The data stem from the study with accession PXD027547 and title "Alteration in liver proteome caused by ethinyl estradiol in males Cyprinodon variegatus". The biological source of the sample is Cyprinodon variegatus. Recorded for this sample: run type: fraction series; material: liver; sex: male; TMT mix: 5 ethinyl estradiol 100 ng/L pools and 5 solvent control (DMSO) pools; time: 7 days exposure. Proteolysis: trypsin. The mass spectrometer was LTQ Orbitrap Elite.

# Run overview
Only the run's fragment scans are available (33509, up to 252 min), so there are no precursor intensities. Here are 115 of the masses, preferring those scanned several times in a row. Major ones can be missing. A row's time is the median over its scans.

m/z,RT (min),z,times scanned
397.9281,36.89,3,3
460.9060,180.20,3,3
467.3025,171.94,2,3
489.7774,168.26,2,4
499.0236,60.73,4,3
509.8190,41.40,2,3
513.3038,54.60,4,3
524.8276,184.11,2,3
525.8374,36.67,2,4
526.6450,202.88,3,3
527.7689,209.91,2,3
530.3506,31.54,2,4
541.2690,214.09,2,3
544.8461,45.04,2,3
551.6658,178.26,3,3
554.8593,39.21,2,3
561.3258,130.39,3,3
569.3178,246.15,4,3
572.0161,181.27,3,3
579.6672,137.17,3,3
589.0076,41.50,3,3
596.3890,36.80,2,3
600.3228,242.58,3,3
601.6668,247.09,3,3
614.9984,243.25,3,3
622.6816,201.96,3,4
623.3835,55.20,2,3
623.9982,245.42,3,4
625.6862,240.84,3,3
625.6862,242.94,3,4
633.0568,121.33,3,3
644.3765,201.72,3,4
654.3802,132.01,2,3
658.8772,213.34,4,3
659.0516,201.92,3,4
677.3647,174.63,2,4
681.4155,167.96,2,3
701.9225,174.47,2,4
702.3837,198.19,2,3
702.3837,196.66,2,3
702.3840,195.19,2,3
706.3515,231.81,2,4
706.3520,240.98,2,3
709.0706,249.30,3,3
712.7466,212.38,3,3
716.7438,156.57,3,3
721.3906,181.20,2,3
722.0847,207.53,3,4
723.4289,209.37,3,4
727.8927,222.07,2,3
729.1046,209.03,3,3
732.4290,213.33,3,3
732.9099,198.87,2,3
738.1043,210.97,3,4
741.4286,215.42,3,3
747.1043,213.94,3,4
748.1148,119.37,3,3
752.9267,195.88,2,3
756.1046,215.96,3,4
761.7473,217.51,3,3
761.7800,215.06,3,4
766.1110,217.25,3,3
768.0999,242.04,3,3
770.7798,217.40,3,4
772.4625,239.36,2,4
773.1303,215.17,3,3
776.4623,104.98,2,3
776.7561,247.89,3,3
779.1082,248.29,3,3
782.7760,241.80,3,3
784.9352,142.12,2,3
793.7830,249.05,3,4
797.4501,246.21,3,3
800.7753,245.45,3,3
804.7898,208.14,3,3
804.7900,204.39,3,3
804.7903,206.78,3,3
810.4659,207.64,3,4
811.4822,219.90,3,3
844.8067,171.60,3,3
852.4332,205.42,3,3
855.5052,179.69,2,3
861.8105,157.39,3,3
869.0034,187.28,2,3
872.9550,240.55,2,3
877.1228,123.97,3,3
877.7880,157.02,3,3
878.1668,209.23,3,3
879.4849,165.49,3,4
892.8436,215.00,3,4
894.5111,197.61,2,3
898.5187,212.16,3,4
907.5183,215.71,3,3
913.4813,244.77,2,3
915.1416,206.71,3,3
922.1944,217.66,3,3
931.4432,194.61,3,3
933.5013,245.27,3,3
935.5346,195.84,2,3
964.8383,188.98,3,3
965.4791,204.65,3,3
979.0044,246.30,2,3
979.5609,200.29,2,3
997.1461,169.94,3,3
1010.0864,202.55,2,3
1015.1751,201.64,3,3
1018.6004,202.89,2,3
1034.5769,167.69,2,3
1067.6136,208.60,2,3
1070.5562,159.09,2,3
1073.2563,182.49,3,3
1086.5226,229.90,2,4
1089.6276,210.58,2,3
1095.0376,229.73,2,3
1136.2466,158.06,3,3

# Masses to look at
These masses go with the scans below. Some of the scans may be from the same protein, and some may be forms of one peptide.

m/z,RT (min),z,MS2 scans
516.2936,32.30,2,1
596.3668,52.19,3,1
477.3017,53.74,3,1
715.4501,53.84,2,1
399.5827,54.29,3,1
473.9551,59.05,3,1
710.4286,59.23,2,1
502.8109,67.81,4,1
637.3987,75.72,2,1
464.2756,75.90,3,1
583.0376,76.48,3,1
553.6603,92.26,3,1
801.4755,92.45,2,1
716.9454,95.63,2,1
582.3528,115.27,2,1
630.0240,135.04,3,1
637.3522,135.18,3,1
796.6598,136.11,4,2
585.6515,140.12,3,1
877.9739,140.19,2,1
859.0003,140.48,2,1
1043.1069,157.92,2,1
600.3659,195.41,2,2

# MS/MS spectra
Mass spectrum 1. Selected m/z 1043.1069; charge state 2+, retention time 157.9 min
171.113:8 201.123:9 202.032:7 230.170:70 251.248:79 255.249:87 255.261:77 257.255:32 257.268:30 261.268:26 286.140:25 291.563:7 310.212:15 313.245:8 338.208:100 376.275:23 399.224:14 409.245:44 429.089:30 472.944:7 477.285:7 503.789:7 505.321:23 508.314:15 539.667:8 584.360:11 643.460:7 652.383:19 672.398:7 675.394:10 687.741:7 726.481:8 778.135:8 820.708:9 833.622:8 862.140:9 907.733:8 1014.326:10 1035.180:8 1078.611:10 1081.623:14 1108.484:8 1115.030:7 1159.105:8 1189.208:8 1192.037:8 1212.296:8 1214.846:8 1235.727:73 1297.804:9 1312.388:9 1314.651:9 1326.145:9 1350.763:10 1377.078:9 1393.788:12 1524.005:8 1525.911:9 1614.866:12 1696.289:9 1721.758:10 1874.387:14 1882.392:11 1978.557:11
First choice: no confident match

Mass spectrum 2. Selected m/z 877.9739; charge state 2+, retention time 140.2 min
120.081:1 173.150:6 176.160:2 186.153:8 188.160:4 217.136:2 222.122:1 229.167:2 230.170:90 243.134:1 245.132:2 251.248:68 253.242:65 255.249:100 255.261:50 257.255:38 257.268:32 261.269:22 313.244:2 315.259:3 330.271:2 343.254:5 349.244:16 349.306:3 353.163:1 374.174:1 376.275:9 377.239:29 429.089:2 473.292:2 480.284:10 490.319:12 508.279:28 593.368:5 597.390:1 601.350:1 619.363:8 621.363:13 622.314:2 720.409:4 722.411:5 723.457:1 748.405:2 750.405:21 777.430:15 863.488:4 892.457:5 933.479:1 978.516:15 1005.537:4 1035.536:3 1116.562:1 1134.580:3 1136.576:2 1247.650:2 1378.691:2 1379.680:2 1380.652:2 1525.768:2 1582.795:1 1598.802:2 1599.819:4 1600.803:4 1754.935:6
First choice: [TMT6plex]-FMLELDGTENK[TMT6plex]
How sure: 99%
Peak identities:
y1	376.28
y2	490.32
y3	619.36
y4	720.41
y5	777.43
y6	892.46
y7	1005.54
y8	1134.58
b1	377.24
b2	508.28
b3	621.36
b4	750.41
b5	863.49
b6	978.52
b7	1035.54
b8	1136.58
b10	1379.68
y2-NH3	473.29
y3-H2O	601.35
y8-H2O	1116.56
a1	349.24
a2	480.28
a3	593.37
a4	722.41
precursor	1754.94
internal MLE	374.17
F immonium	120.08
tag ion	230.17

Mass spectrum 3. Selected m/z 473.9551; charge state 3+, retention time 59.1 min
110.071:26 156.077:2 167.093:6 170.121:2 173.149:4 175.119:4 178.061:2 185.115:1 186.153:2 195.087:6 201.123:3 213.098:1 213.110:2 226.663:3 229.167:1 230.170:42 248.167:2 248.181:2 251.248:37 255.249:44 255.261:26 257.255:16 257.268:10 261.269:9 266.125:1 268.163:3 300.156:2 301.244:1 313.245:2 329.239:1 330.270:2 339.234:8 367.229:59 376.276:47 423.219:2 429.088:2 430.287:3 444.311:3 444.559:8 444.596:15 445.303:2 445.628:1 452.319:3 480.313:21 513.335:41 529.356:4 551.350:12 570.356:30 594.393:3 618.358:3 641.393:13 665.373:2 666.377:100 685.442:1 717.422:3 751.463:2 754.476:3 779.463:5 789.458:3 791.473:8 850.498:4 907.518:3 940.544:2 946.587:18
First choice: [TMT6plex]-HIADLAGHK[TMT6plex]
How sure: 99%
Peak identities:
y1	376.28
y2	513.34
y3	570.36
y4	641.39
y5	754.48
y7	940.54
b1	367.23
b2	480.31
b3	551.35
b4	666.38
b5	779.46
b6	850.50
b7	907.52
a1	339.23
a2	452.32
a5	751.46
internal GH-CO	167.09
internal GH	195.09
internal AGH	266.13
internal IAD	300.16
H immonium	110.07
tag ion	230.17

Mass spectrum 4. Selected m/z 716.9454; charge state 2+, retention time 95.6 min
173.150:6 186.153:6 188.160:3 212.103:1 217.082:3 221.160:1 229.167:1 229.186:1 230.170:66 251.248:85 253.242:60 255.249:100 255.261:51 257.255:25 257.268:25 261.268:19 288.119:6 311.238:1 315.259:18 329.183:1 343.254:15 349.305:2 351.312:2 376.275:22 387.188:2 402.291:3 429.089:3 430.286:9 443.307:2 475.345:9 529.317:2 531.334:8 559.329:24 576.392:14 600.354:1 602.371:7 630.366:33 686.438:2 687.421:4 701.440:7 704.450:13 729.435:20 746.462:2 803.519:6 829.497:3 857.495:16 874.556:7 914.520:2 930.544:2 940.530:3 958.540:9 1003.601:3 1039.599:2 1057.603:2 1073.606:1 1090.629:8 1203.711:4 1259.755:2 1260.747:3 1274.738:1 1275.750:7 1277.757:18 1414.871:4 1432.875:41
First choice: [TMT6plex]-LSEAVQTVK[TMT6plex]
How sure: 99%
Peak identities:
y1	376.28
y2	475.35
y3	576.39
y4	704.45
y5	803.52
y6	874.56
y7	1003.60
y8	1090.63
b1	343.25
b2	430.29
b3	559.33
b4	630.37
b5	729.44
b6	857.50
b7	958.54
b8	1057.60
y4-H2O	686.44
y4-NH3	687.42
y8-NH3	1073.61
b7-H2O	940.53
b8-H2O	1039.60
a1	315.26
a2	402.29
a3	531.33
a4	602.37
a5	701.44
a6	829.50
a7	930.54
precursor	1432.88
internal SEA	288.12
internal VQT	329.18
internal SEAV	387.19
tag ion	230.17

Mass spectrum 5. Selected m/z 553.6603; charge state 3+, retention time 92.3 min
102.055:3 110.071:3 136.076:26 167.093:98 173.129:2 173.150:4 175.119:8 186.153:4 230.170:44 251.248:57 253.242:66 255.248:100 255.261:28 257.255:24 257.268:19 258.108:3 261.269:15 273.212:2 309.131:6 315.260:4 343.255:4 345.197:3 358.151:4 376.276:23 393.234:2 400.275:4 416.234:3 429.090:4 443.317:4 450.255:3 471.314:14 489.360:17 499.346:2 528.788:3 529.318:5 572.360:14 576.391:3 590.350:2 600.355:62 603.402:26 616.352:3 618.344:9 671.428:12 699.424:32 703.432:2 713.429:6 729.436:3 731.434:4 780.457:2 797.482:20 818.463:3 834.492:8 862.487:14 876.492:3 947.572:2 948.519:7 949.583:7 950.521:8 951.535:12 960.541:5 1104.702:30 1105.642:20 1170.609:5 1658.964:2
First choice: [TMT6plex]-IGAEVYH[Carbamidomethyl]NLK[TMT6plex]
How sure: 90%
Peak identities:
y1	376.28
y2	489.36
y3	603.40
y4	797.48
y5	960.54
b1	343.26
b2	400.28
b3	471.31
b4	600.36
b5	699.42
b6	862.49
b7++	528.79
b8	1170.61
y4-NH3	780.46
a1	315.26
a3	443.32
a4	572.36
a5	671.43
a6	834.49
precursor	1658.96
internal GAE	258.11
E immonium	102.06
H immonium	110.07
Y immonium	136.08
tag ion	230.17

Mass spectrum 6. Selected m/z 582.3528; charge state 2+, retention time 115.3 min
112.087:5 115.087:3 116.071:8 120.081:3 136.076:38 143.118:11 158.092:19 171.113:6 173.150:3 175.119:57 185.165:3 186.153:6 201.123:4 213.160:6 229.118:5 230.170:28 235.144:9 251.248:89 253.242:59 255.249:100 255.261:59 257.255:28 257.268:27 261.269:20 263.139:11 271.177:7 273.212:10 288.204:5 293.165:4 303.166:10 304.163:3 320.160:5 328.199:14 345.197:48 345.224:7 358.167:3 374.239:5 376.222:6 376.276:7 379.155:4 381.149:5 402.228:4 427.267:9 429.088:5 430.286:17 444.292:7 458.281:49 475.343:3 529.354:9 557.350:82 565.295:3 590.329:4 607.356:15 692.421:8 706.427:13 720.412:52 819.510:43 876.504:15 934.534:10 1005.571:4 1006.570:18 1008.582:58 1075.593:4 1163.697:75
First choice: [TMT6plex]-DLVYVGLR
How sure: 99%
Peak identities:
y1	175.12
y2	288.20
y3	345.22
y4	444.29
y5	607.36
y6	706.43
y7	819.51
b1	345.20
b2	458.28
b3	557.35
b4	720.41
b6	876.50
y1-NH3	158.09
y2-NH3	271.18
y3-NH3	328.20
y4-NH3	427.27
y5-NH3	590.33
a2	430.29
a3	529.35
a4	692.42
precursor	1163.70
internal GL-CO	143.12
internal GL	171.11
internal LV-CO	185.17
internal LV	213.16
internal VY-CO	235.14
internal VY	263.14
internal YVG	320.16
internal LVY	376.22
R-NH3 immonium	112.09
Y immonium	136.08
tag ion	230.17

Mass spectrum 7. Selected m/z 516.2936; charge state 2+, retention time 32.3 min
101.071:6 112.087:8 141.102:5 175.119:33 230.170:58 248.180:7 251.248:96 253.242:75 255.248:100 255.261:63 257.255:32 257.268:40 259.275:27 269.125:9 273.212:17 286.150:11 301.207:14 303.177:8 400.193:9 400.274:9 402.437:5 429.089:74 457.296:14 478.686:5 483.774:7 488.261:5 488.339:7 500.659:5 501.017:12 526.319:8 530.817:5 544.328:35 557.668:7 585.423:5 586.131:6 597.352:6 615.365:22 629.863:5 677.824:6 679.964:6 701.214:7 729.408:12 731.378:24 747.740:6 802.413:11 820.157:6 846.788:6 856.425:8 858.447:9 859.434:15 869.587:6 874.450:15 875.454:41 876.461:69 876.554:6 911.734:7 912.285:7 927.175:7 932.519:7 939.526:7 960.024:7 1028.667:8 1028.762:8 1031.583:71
First choice: [TMT6plex]-AVGSANQR
How sure: 95%
Peak identities:
y1	175.12
y2	303.18
y4	488.26
y7	731.38
b1	301.21
b2	400.27
b3	457.30
b4	544.33
b5	615.37
b6	729.41
y2-NH3	286.15
y3-NH3	400.19
b4-H2O	526.32
b5-H2O	597.35
a1	273.21
precursor	1031.58
Q immonium	101.07
R-NH3 immonium	112.09
tag ion	230.17

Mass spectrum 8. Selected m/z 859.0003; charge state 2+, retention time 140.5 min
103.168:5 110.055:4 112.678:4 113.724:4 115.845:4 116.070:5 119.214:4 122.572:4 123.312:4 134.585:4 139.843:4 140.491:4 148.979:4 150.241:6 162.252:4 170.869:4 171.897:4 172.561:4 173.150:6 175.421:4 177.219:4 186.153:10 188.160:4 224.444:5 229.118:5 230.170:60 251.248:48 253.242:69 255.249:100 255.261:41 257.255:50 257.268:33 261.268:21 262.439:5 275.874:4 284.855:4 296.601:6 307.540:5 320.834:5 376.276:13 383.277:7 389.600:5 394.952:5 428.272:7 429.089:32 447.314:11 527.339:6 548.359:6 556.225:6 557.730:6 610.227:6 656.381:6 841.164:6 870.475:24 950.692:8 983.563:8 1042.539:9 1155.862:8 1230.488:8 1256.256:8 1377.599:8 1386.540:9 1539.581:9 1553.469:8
First choice: [TMT6plex]-PTVEVDLWTAK[TMT6plex]
How sure: 90%
Peak identities:
y1	376.28
y2	447.31
y3	548.36
b2	428.27
b3	527.34
b4	656.38
b6	870.48
b7	983.56
tag ion	230.17

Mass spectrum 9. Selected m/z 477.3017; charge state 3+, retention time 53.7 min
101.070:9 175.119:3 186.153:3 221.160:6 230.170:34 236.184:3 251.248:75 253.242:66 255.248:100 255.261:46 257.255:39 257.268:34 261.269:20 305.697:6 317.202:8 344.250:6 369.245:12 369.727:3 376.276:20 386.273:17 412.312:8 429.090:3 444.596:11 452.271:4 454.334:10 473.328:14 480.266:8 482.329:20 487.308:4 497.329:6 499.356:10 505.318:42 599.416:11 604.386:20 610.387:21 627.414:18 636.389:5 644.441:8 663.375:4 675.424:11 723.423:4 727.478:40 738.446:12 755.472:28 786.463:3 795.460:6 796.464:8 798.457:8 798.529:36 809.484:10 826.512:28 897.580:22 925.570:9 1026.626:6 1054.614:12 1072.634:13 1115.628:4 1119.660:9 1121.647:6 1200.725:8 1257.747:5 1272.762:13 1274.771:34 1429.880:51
First choice: [TMT6plex]-RIQQAVEK[TMT6plex]
How sure: 99%
Peak identities:
y1	376.28
y2	505.32
y3	604.39
y4	675.42
b1	386.27
b2	499.36
b3	627.41
b4	755.47
b5	826.51
b6	925.57
b7	1054.61
y2-H2O	487.31
y5-NH3	786.46
b2-NH3	482.33
b3-NH3	610.39
b3-NH3++	305.70
b4-NH3	738.45
b4-NH3++	369.73
b5-NH3	809.48
a3	599.42
a4	727.48
a6	897.58
a7	1026.63
precursor	1429.88
Q immonium	101.07
tag ion	230.17

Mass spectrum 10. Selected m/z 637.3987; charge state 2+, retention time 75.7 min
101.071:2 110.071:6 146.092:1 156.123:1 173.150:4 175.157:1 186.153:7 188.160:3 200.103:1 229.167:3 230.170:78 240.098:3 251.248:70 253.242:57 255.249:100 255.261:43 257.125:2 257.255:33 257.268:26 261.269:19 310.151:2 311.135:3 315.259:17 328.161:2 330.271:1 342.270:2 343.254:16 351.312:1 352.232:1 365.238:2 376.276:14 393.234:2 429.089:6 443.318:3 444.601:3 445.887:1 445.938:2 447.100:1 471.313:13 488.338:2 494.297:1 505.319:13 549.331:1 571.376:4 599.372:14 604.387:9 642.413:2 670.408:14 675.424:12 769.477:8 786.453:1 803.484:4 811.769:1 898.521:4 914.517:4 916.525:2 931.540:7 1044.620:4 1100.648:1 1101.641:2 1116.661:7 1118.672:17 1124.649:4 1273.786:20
Compared with scan 9, this peptide measures about 156.10 Da lighter. Recurring here: that scan's y1, y2, y3 and y4. Shifted by that mass: that scan's b2 to 343.25 (b1 here), b3 to 471.31 (b2 here), b4 to 599.37 (b3 here), b5 to 670.41 (b4 here), b6 to 769.48 (b5 here).
First choice: [TMT6plex]-IQQAVEK[TMT6plex]
How sure: 99%
Peak identities:
y1	376.28
y2	505.32
y3	604.39
y4	675.42
y5	803.48
y6	931.54
b1	343.25
b2	471.31
b3	599.37
b4	670.41
b5	769.48
b6	898.52
y5-NH3	786.45
y6-NH3	914.52
a1	315.26
a2	443.32
a3	571.38
a4	642.41
precursor	1273.79
internal QQA	328.16
Q immonium	101.07
tag ion	230.17

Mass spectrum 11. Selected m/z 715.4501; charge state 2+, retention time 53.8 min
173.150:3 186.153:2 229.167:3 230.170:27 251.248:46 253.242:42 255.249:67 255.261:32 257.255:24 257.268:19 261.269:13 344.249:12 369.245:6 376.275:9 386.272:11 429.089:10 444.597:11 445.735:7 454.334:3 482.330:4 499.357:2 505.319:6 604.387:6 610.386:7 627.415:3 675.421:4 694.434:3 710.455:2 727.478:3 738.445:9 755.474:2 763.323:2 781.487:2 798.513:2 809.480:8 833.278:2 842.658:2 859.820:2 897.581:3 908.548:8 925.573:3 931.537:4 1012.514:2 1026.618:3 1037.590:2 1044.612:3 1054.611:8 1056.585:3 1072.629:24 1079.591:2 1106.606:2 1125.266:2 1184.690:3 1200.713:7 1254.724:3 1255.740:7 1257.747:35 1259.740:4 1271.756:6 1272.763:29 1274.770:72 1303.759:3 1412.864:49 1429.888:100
Same neutral mass as scan 9, at another charge and at about the same time. Shared peaks include that scan's b3, b4, b6, b7, y1, y2, y3 and y4.
First choice: [TMT6plex]-RIQQAVEK[TMT6plex]
How sure: 90%
Peak identities:
y1	376.28
y2	505.32
y3	604.39
y4	675.42
y6	931.54
y7	1044.61
b1	386.27
b2	499.36
b3	627.42
b4	755.47
b6	925.57
b7	1054.61
y7-H2O	1026.62
b2-NH3	482.33
b3-NH3	610.39
b4-NH3	738.45
b5-NH3	809.48
b6-NH3	908.55
b7-NH3	1037.59
a4	727.48
a6	897.58
precursor	1429.89
tag ion	230.17

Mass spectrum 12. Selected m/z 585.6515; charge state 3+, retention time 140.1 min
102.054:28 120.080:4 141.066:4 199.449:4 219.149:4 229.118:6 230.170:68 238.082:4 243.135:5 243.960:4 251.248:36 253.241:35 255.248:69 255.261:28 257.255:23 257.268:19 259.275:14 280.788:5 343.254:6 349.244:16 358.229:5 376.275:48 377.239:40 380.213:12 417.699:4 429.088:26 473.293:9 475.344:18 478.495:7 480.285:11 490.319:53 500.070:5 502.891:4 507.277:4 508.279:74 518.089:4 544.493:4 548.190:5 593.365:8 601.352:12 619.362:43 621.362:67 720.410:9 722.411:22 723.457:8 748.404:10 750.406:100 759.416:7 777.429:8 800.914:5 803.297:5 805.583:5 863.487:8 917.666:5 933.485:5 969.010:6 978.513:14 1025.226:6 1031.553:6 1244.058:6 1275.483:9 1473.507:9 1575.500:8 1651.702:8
Same neutral mass as scan 2, in a different charge state and at about the same time. Shared peaks include scan 2's b4, b5, b6, y1, y2, y3, y4 and y5.
First choice: [TMT6plex]-FMLELDGTENK[TMT6plex]
How sure: 99%
Peak identities:
y1	376.28
y2	490.32
y3	619.36
y4	720.41
y5	777.43
b1	377.24
b2	508.28
b3	621.36
b4	750.41
b5	863.49
b6	978.51
y2-NH3	473.29
y3-H2O	601.35
y5-H2O	759.42
y5-H2O++	380.21
a1	349.24
a2	480.29
a3	593.37
a4	722.41
internal LD	229.12
internal LE	243.14
E immonium	102.05
F immonium	120.08
tag ion	230.17

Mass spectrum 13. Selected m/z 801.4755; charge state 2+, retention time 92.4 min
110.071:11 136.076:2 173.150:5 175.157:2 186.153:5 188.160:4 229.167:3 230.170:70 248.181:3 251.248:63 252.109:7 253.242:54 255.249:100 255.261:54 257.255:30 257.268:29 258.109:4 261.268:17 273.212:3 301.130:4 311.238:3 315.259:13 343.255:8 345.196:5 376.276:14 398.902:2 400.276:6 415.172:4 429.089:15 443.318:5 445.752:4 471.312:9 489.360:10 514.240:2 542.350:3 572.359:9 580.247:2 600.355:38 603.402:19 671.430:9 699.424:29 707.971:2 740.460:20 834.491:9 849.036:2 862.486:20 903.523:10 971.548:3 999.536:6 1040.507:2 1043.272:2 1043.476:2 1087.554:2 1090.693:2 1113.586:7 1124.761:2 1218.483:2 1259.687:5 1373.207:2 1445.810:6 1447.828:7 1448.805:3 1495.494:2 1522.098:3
Against scan 5, the neutral mass is about 57.02 Da lighter. The peaks in common include that scan's b2, b3, b4, b5, b6, y1, y2 and y3. Moved by the same mass: scan 5's b8 to 1113.59, y4 to 740.46, y5 to 903.52.
First choice: [TMT6plex]-IGAEVYHNLK[TMT6plex]
How sure: 99%
Peak identities:
y1	376.28
y2	489.36
y3	603.40
y4	740.46
y5	903.52
y9	1259.69
b1	343.26
b2	400.28
b3	471.31
b4	600.36
b5	699.42
b6	862.49
b7	999.54
b8	1113.59
a1	315.26
a3	443.32
a4	572.36
a5	671.43
a6	834.49
a7	971.55
internal GAE	258.11
internal YHN	415.17
internal VYHN	514.24
H immonium	110.07
Y immonium	136.08
tag ion	230.17

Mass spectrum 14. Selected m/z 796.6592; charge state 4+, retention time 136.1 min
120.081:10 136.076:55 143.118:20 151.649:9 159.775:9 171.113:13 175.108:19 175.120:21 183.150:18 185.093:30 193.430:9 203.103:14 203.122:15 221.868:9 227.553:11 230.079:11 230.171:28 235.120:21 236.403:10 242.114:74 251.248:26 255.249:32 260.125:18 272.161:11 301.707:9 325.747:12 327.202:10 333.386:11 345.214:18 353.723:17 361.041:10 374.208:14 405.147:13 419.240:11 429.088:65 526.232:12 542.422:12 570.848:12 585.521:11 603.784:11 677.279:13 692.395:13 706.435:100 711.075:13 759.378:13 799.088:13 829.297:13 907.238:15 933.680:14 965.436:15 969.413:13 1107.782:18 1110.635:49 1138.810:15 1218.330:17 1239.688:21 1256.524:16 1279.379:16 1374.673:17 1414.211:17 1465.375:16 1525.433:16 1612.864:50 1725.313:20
First choice: none found

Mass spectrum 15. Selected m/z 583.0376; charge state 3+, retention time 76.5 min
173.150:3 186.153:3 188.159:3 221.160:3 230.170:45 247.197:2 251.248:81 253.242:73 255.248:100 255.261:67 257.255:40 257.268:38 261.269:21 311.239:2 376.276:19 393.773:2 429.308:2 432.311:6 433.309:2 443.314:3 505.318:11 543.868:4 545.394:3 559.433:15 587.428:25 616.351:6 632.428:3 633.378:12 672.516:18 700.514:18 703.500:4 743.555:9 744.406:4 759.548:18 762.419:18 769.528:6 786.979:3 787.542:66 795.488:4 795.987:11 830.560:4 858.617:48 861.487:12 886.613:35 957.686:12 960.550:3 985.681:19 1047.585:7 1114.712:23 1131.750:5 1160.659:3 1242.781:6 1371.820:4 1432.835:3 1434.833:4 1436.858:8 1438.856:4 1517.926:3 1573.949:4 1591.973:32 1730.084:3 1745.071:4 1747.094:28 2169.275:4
First choice: [TMT6plex]-K[TMT6plex]ISVVEQEK[TMT6plex]
How sure: 99%
Peak identities:
y1	376.28
y2	505.32
y3	633.38
y4	762.42
y5	861.49
y6	960.55
y7	1047.59
b1	587.43
b2	700.51
b3	787.54
b4	886.61
b5	985.68
b6	1114.71
b7	1242.78
b8	1371.82
y3-NH3	616.35
y4-H2O	744.41
b3-H2O	769.53
a1	559.43
a2	672.52
a3	759.55
a4	858.62
a5	957.69
precursor	1747.09
tag ion	230.17

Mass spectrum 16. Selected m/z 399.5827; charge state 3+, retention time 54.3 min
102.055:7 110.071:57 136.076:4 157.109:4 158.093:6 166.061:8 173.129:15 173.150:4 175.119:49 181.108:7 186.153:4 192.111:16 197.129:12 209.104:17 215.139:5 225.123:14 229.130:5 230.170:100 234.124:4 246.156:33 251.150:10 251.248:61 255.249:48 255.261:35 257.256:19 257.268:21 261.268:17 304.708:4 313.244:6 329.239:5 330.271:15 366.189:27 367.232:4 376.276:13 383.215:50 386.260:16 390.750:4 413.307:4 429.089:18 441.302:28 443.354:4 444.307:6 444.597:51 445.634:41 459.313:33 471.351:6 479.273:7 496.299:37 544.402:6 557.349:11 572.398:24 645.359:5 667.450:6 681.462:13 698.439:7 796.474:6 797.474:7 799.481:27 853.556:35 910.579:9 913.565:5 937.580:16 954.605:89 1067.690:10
First choice: [Acetyl]-SITK[TMT6plex]IHAR
How sure: 99%
Peak identities:
y1	175.12
y2	246.16
y3	383.22
y3++	192.11
y4	496.30
y5	853.56
y6	954.61
y7	1067.69
y1-H2O	157.11
y1-NH3	158.09
y2-NH3	229.13
y3-NH3	366.19
y4-NH3	479.27
y6-NH3	937.58
b2-H2O	225.12
a1	102.06
a2	215.14
internal ITK[TMT6plex]	572.40
H immonium	110.07
tag ion	230.17

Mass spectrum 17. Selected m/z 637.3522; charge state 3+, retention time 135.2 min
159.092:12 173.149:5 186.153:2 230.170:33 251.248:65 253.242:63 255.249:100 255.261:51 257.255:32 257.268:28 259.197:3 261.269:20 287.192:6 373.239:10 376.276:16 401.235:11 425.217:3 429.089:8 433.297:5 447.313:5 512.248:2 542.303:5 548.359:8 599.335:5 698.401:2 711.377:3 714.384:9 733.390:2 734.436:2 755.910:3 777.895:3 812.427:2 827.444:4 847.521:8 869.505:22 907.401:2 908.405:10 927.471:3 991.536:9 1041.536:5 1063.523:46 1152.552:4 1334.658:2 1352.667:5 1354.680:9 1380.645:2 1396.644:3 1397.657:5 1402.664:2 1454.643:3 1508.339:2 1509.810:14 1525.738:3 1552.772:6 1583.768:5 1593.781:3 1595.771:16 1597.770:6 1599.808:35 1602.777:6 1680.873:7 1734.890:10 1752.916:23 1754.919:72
Against scan 8, the neutral mass is about 193.05 Da heavier. Shared peaks include scan 8's y1, y2 and y3. Moved by the same mass: that scan's b6 to 1063.52 (b8 here).
First choice: [TMT6plex]-GNPTVEVDLWTAK[TMT6plex] with a sodium ion in place of a proton (+21.982 Da); the site is not settled
How sure: 90%
Peak identities:
y1	376.28
y2	447.31
y3	548.36
y4	734.44
y5	847.52
y7++	542.30
y11	1509.81
y12++	812.43
b1	287.19
b2	401.24
b4	599.34
b5	698.40
b6	827.44
b8	1063.52
a1	259.20
a2	373.24
W immonium	159.09
tag ion	230.17

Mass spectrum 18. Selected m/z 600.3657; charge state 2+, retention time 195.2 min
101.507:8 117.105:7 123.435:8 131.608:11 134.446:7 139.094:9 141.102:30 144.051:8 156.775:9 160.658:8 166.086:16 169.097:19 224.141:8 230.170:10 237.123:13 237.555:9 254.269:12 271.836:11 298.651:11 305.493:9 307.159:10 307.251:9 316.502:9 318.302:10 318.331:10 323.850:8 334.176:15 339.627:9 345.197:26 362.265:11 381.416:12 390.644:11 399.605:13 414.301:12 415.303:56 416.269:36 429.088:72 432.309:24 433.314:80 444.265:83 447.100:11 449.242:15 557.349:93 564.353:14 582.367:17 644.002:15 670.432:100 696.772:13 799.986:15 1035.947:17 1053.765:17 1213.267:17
First choice: [TMT6plex]-DVILPVPAF
How sure: 99%
Peak identities:
y1	166.09
y2	237.12
y3	334.18
b1	345.20
b2	444.27
b3	557.35
b4	670.43
a2	416.27
tag ion	230.17

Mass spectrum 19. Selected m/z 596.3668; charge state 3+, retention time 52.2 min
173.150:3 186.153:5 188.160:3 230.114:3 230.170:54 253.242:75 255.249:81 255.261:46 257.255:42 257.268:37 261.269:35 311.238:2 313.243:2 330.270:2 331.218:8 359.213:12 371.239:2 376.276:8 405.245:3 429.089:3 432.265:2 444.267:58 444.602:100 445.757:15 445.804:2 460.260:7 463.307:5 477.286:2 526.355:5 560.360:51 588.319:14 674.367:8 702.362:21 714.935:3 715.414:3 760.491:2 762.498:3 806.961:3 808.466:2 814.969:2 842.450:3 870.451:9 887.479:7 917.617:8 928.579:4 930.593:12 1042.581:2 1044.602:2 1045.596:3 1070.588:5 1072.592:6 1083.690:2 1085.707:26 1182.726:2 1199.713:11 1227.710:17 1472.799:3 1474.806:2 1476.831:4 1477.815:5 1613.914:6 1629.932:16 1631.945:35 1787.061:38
First choice: [TMT6plex]-ETQNPAK[TMT6plex]PSK[TMT6plex]
How sure: 90%
Peak identities:
y1	376.28
y2	463.31
y3	560.36
y4	917.62
y6	1085.71
y9++	714.94
b1	359.21
b2	460.26
b3	588.32
b4	702.36
b6	870.45
b7	1227.71
y7-NH3	1182.73
a1	331.22
a2	432.27
a4	674.37
a7	1199.71
precursor	1787.06
internal PAK[TMT6plex]	526.36
tag ion	230.17

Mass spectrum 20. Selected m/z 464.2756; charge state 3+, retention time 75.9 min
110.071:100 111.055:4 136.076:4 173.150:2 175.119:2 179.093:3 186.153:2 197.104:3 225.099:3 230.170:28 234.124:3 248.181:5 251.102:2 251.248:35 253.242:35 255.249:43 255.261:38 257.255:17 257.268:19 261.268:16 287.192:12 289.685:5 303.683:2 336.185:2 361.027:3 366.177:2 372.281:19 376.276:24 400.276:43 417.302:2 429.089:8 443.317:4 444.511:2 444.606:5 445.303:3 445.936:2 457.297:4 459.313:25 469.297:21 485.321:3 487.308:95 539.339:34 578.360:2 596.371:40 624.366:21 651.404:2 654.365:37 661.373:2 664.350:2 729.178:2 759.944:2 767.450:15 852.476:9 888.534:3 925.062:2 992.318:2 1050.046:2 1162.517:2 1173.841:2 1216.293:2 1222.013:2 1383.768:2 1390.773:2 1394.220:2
First choice: [TMT6plex]-GLSHLDYK[TMT6plex]
How sure: 99%
Peak identities:
y1	376.28
y2	539.34
y3	654.37
y4	767.45
b1	287.19
b2	400.28
b3	487.31
b4	624.37
b6	852.48
b3-H2O	469.30
b4-H2O++	303.68
a2	372.28
a3	459.31
a4	596.37
internal SH-CO	197.10
internal SH	225.10
internal HLD	366.18
H immonium	110.07
Y immonium	136.08
tag ion	230.17

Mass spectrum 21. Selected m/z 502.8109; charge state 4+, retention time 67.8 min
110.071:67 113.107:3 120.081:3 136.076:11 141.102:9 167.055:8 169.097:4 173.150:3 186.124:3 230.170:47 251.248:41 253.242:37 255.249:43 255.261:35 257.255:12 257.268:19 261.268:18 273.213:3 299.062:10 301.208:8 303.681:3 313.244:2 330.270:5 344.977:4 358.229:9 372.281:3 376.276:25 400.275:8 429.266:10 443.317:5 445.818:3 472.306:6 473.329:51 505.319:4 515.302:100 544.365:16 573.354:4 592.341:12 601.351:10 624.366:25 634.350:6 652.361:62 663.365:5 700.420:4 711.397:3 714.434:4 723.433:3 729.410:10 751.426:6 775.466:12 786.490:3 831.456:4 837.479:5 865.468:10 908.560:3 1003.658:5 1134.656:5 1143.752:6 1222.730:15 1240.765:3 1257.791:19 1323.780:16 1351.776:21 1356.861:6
First choice: [TMT6plex]-AVDHVNK[TMT6plex]EIAPK[TMT6plex]
How sure: 99%
Peak identities:
y1	376.28
y2	473.33
y3	544.37
y5	786.49
y6	1143.75
y7	1257.79
y8	1356.86
b1	301.21
b2	400.28
b3	515.30
b4	652.36
b5	751.43
b6	865.47
b7	1222.73
b8	1351.78
y7-NH3	1240.77
b4-H2O	634.35
a1	273.21
a2	372.28
a4	624.37
a5	723.43
a6	837.48
a8	1323.78
internal AP-CO	141.10
internal AP	169.10
internal NK[TMT6plex]	472.31
internal NK[TMT6plex]E	601.35
internal VNK[TMT6plex]E	700.42
internal NK[TMT6plex]EI	714.43
H immonium	110.07
tag ion	230.17

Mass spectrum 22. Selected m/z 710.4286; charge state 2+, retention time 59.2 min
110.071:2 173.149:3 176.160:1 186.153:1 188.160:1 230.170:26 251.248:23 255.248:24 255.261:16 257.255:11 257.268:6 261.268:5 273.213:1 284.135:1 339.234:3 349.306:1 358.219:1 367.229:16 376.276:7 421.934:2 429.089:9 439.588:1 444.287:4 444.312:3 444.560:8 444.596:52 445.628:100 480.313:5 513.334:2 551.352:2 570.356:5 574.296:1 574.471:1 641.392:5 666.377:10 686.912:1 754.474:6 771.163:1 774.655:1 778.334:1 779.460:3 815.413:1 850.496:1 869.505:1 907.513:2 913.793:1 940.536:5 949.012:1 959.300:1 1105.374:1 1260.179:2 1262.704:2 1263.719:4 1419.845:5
Same neutral mass as scan 3, in a different charge state and at about the same time. Recurring here: scan 3's b6, b7, y1, y2, y3, y4, y5 and y7.
First choice: [TMT6plex]-HIADLAGHK[TMT6plex]
How sure: 99%
Peak identities:
y1	376.28
y2	513.33
y3	570.36
y4	641.39
y5	754.47
y6	869.51
y7	940.54
b1	367.23
b2	480.31
b3	551.35
b4	666.38
b5	779.46
b6	850.50
b7	907.51
a1	339.23
precursor	1419.85
H immonium	110.07
tag ion	230.17

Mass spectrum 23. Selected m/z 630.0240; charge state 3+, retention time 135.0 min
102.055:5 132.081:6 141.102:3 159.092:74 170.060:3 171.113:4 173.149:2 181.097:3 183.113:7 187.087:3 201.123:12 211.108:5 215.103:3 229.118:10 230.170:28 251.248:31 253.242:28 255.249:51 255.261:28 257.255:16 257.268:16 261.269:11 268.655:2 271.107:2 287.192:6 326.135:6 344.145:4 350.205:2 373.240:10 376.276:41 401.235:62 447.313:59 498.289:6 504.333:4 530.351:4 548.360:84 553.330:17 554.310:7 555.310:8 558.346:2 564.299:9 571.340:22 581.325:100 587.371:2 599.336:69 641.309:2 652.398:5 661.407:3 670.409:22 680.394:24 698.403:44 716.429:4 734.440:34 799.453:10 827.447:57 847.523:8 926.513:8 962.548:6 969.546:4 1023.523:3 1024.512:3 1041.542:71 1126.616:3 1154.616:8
Compared with scan 17, the neutral mass is about 21.98 Da lighter. Shared peaks include that scan's b4, b5, b6, y1, y2, y3, y4 and y5. Moved by the same mass: that scan's b8 to 1041.54.
First choice: [TMT6plex]-GNPTVEVDLWTAK[TMT6plex]
How sure: 99%
Peak identities:
y1	376.28
y2	447.31
y3	548.36
y4	734.44
y5	847.52
y6	962.55
b1	287.19
b2	401.24
b3	498.29
b4	599.34
b5	698.40
b6	827.45
b7	926.51
b8	1041.54
b9	1154.62
y3-H2O	530.35
y4-H2O	716.43
b4-H2O	581.33
b5-H2O	680.39
b8-H2O	1023.52
b8-NH3	1024.51
a2	373.24
a4	571.34
a5	670.41
a6	799.45
internal TV-H2O	183.11
internal TV	201.12
internal VE-H2O	211.11
internal VD	215.10
internal VE	229.12
internal EVD-H2O	326.14
internal EVD	344.15
E immonium	102.06
W immonium	159.09
tag ion	230.17

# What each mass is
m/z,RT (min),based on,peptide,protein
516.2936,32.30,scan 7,[TMT6plex]-AVGSANQR,Arginase (A0A3Q2DDG9)
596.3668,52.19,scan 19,[TMT6plex]-ETQNPAK[TMT6plex]PSK[TMT6plex],Vitamin K-dependent gamma-carboxylase (A0A3Q2DWF2)
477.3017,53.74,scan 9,[TMT6plex]-RIQQAVEK[TMT6plex],Beta-enolase (A0A3Q2D3J9)
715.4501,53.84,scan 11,[TMT6plex]-RIQQAVEK[TMT6plex],Beta-enolase (A0A3Q2D3J9)
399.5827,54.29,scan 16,[Acetyl]-SITK[TMT6plex]IHAR,Beta-enolase (A0A3Q2D3J9)
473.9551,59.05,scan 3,[TMT6plex]-HIADLAGHK[TMT6plex],Beta-enolase (A0A3Q2D3J9)
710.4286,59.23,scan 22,[TMT6plex]-HIADLAGHK[TMT6plex],Beta-enolase (A0A3Q2D3J9)
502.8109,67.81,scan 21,[TMT6plex]-AVDHVNK[TMT6plex]EIAPK[TMT6plex],Beta-enolase (A0A3Q2D3J9)
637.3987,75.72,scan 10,[TMT6plex]-IQQAVEK[TMT6plex],Beta-enolase (A0A3Q2D3J9)
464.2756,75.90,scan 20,[TMT6plex]-GLSHLDYK[TMT6plex],Vitamin K-dependent gamma-carboxylase (A0A3Q2DWF2)
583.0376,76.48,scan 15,[TMT6plex]-K[TMT6plex]ISVVEQEK[TMT6plex],Beta-enolase (A0A3Q2D3J9)
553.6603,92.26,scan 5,[TMT6plex]-IGAEVYH[Carbamidomethyl]NLK[TMT6plex],Beta-enolase (A0A3Q2D3J9)
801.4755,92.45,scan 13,[TMT6plex]-IGAEVYHNLK[TMT6plex],Beta-enolase (A0A3Q2D3J9)
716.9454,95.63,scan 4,[TMT6plex]-LSEAVQTVK[TMT6plex],Arginase (A0A3Q2DDG9)
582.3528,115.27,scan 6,[TMT6plex]-DLVYVGLR,Arginase (A0A3Q2DDG9)
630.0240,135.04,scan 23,[TMT6plex]-GNPTVEVDLWTAK[TMT6plex],Beta-enolase (A0A3Q2D3J9)
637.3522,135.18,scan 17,[TMT6plex]-GNPTVEVDLWTAK[TMT6plex] with a sodium ion in place of a proton (+21.982 Da) (unlocalised),Beta-enolase (A0A3Q2D3J9)
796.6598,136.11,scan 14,not assigned,-
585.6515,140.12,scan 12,[TMT6plex]-FMLELDGTENK[TMT6plex],Beta-enolase (A0A3Q2D3J9)
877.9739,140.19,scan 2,[TMT6plex]-FMLELDGTENK[TMT6plex],Beta-enolase (A0A3Q2D3J9)
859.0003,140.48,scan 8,[TMT6plex]-PTVEVDLWTAK[TMT6plex],Beta-enolase (A0A3Q2D3J9)
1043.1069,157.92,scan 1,not assigned,-
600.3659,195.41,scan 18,[TMT6plex]-DVILPVPAF,Beta-enolase (A0A3Q2D3J9)

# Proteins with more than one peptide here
- Scans 2, 3, 5, 8, 9, 10, 11, 12, 13, 15, 16, 17, 18, 21, 22 and 23: 11 peptides of Beta-enolase (A0A3Q2D3J9). These scans cover residues 102-109, 116-128, 165-176, 181-189, 193-203, 233-250, 284-293 and 427-434 of its 534 residues.
- Scans 4, 6 and 7: 3 peptides of Arginase (A0A3Q2DDG9). These scans cover residues 105-121 and 206-213 of its 354 residues.
- Scans 19 and 20: 2 peptides of Vitamin K-dependent gamma-carboxylase (A0A3Q2DWF2). These scans cover residues 88-95 and 363-372 of its 767 residues.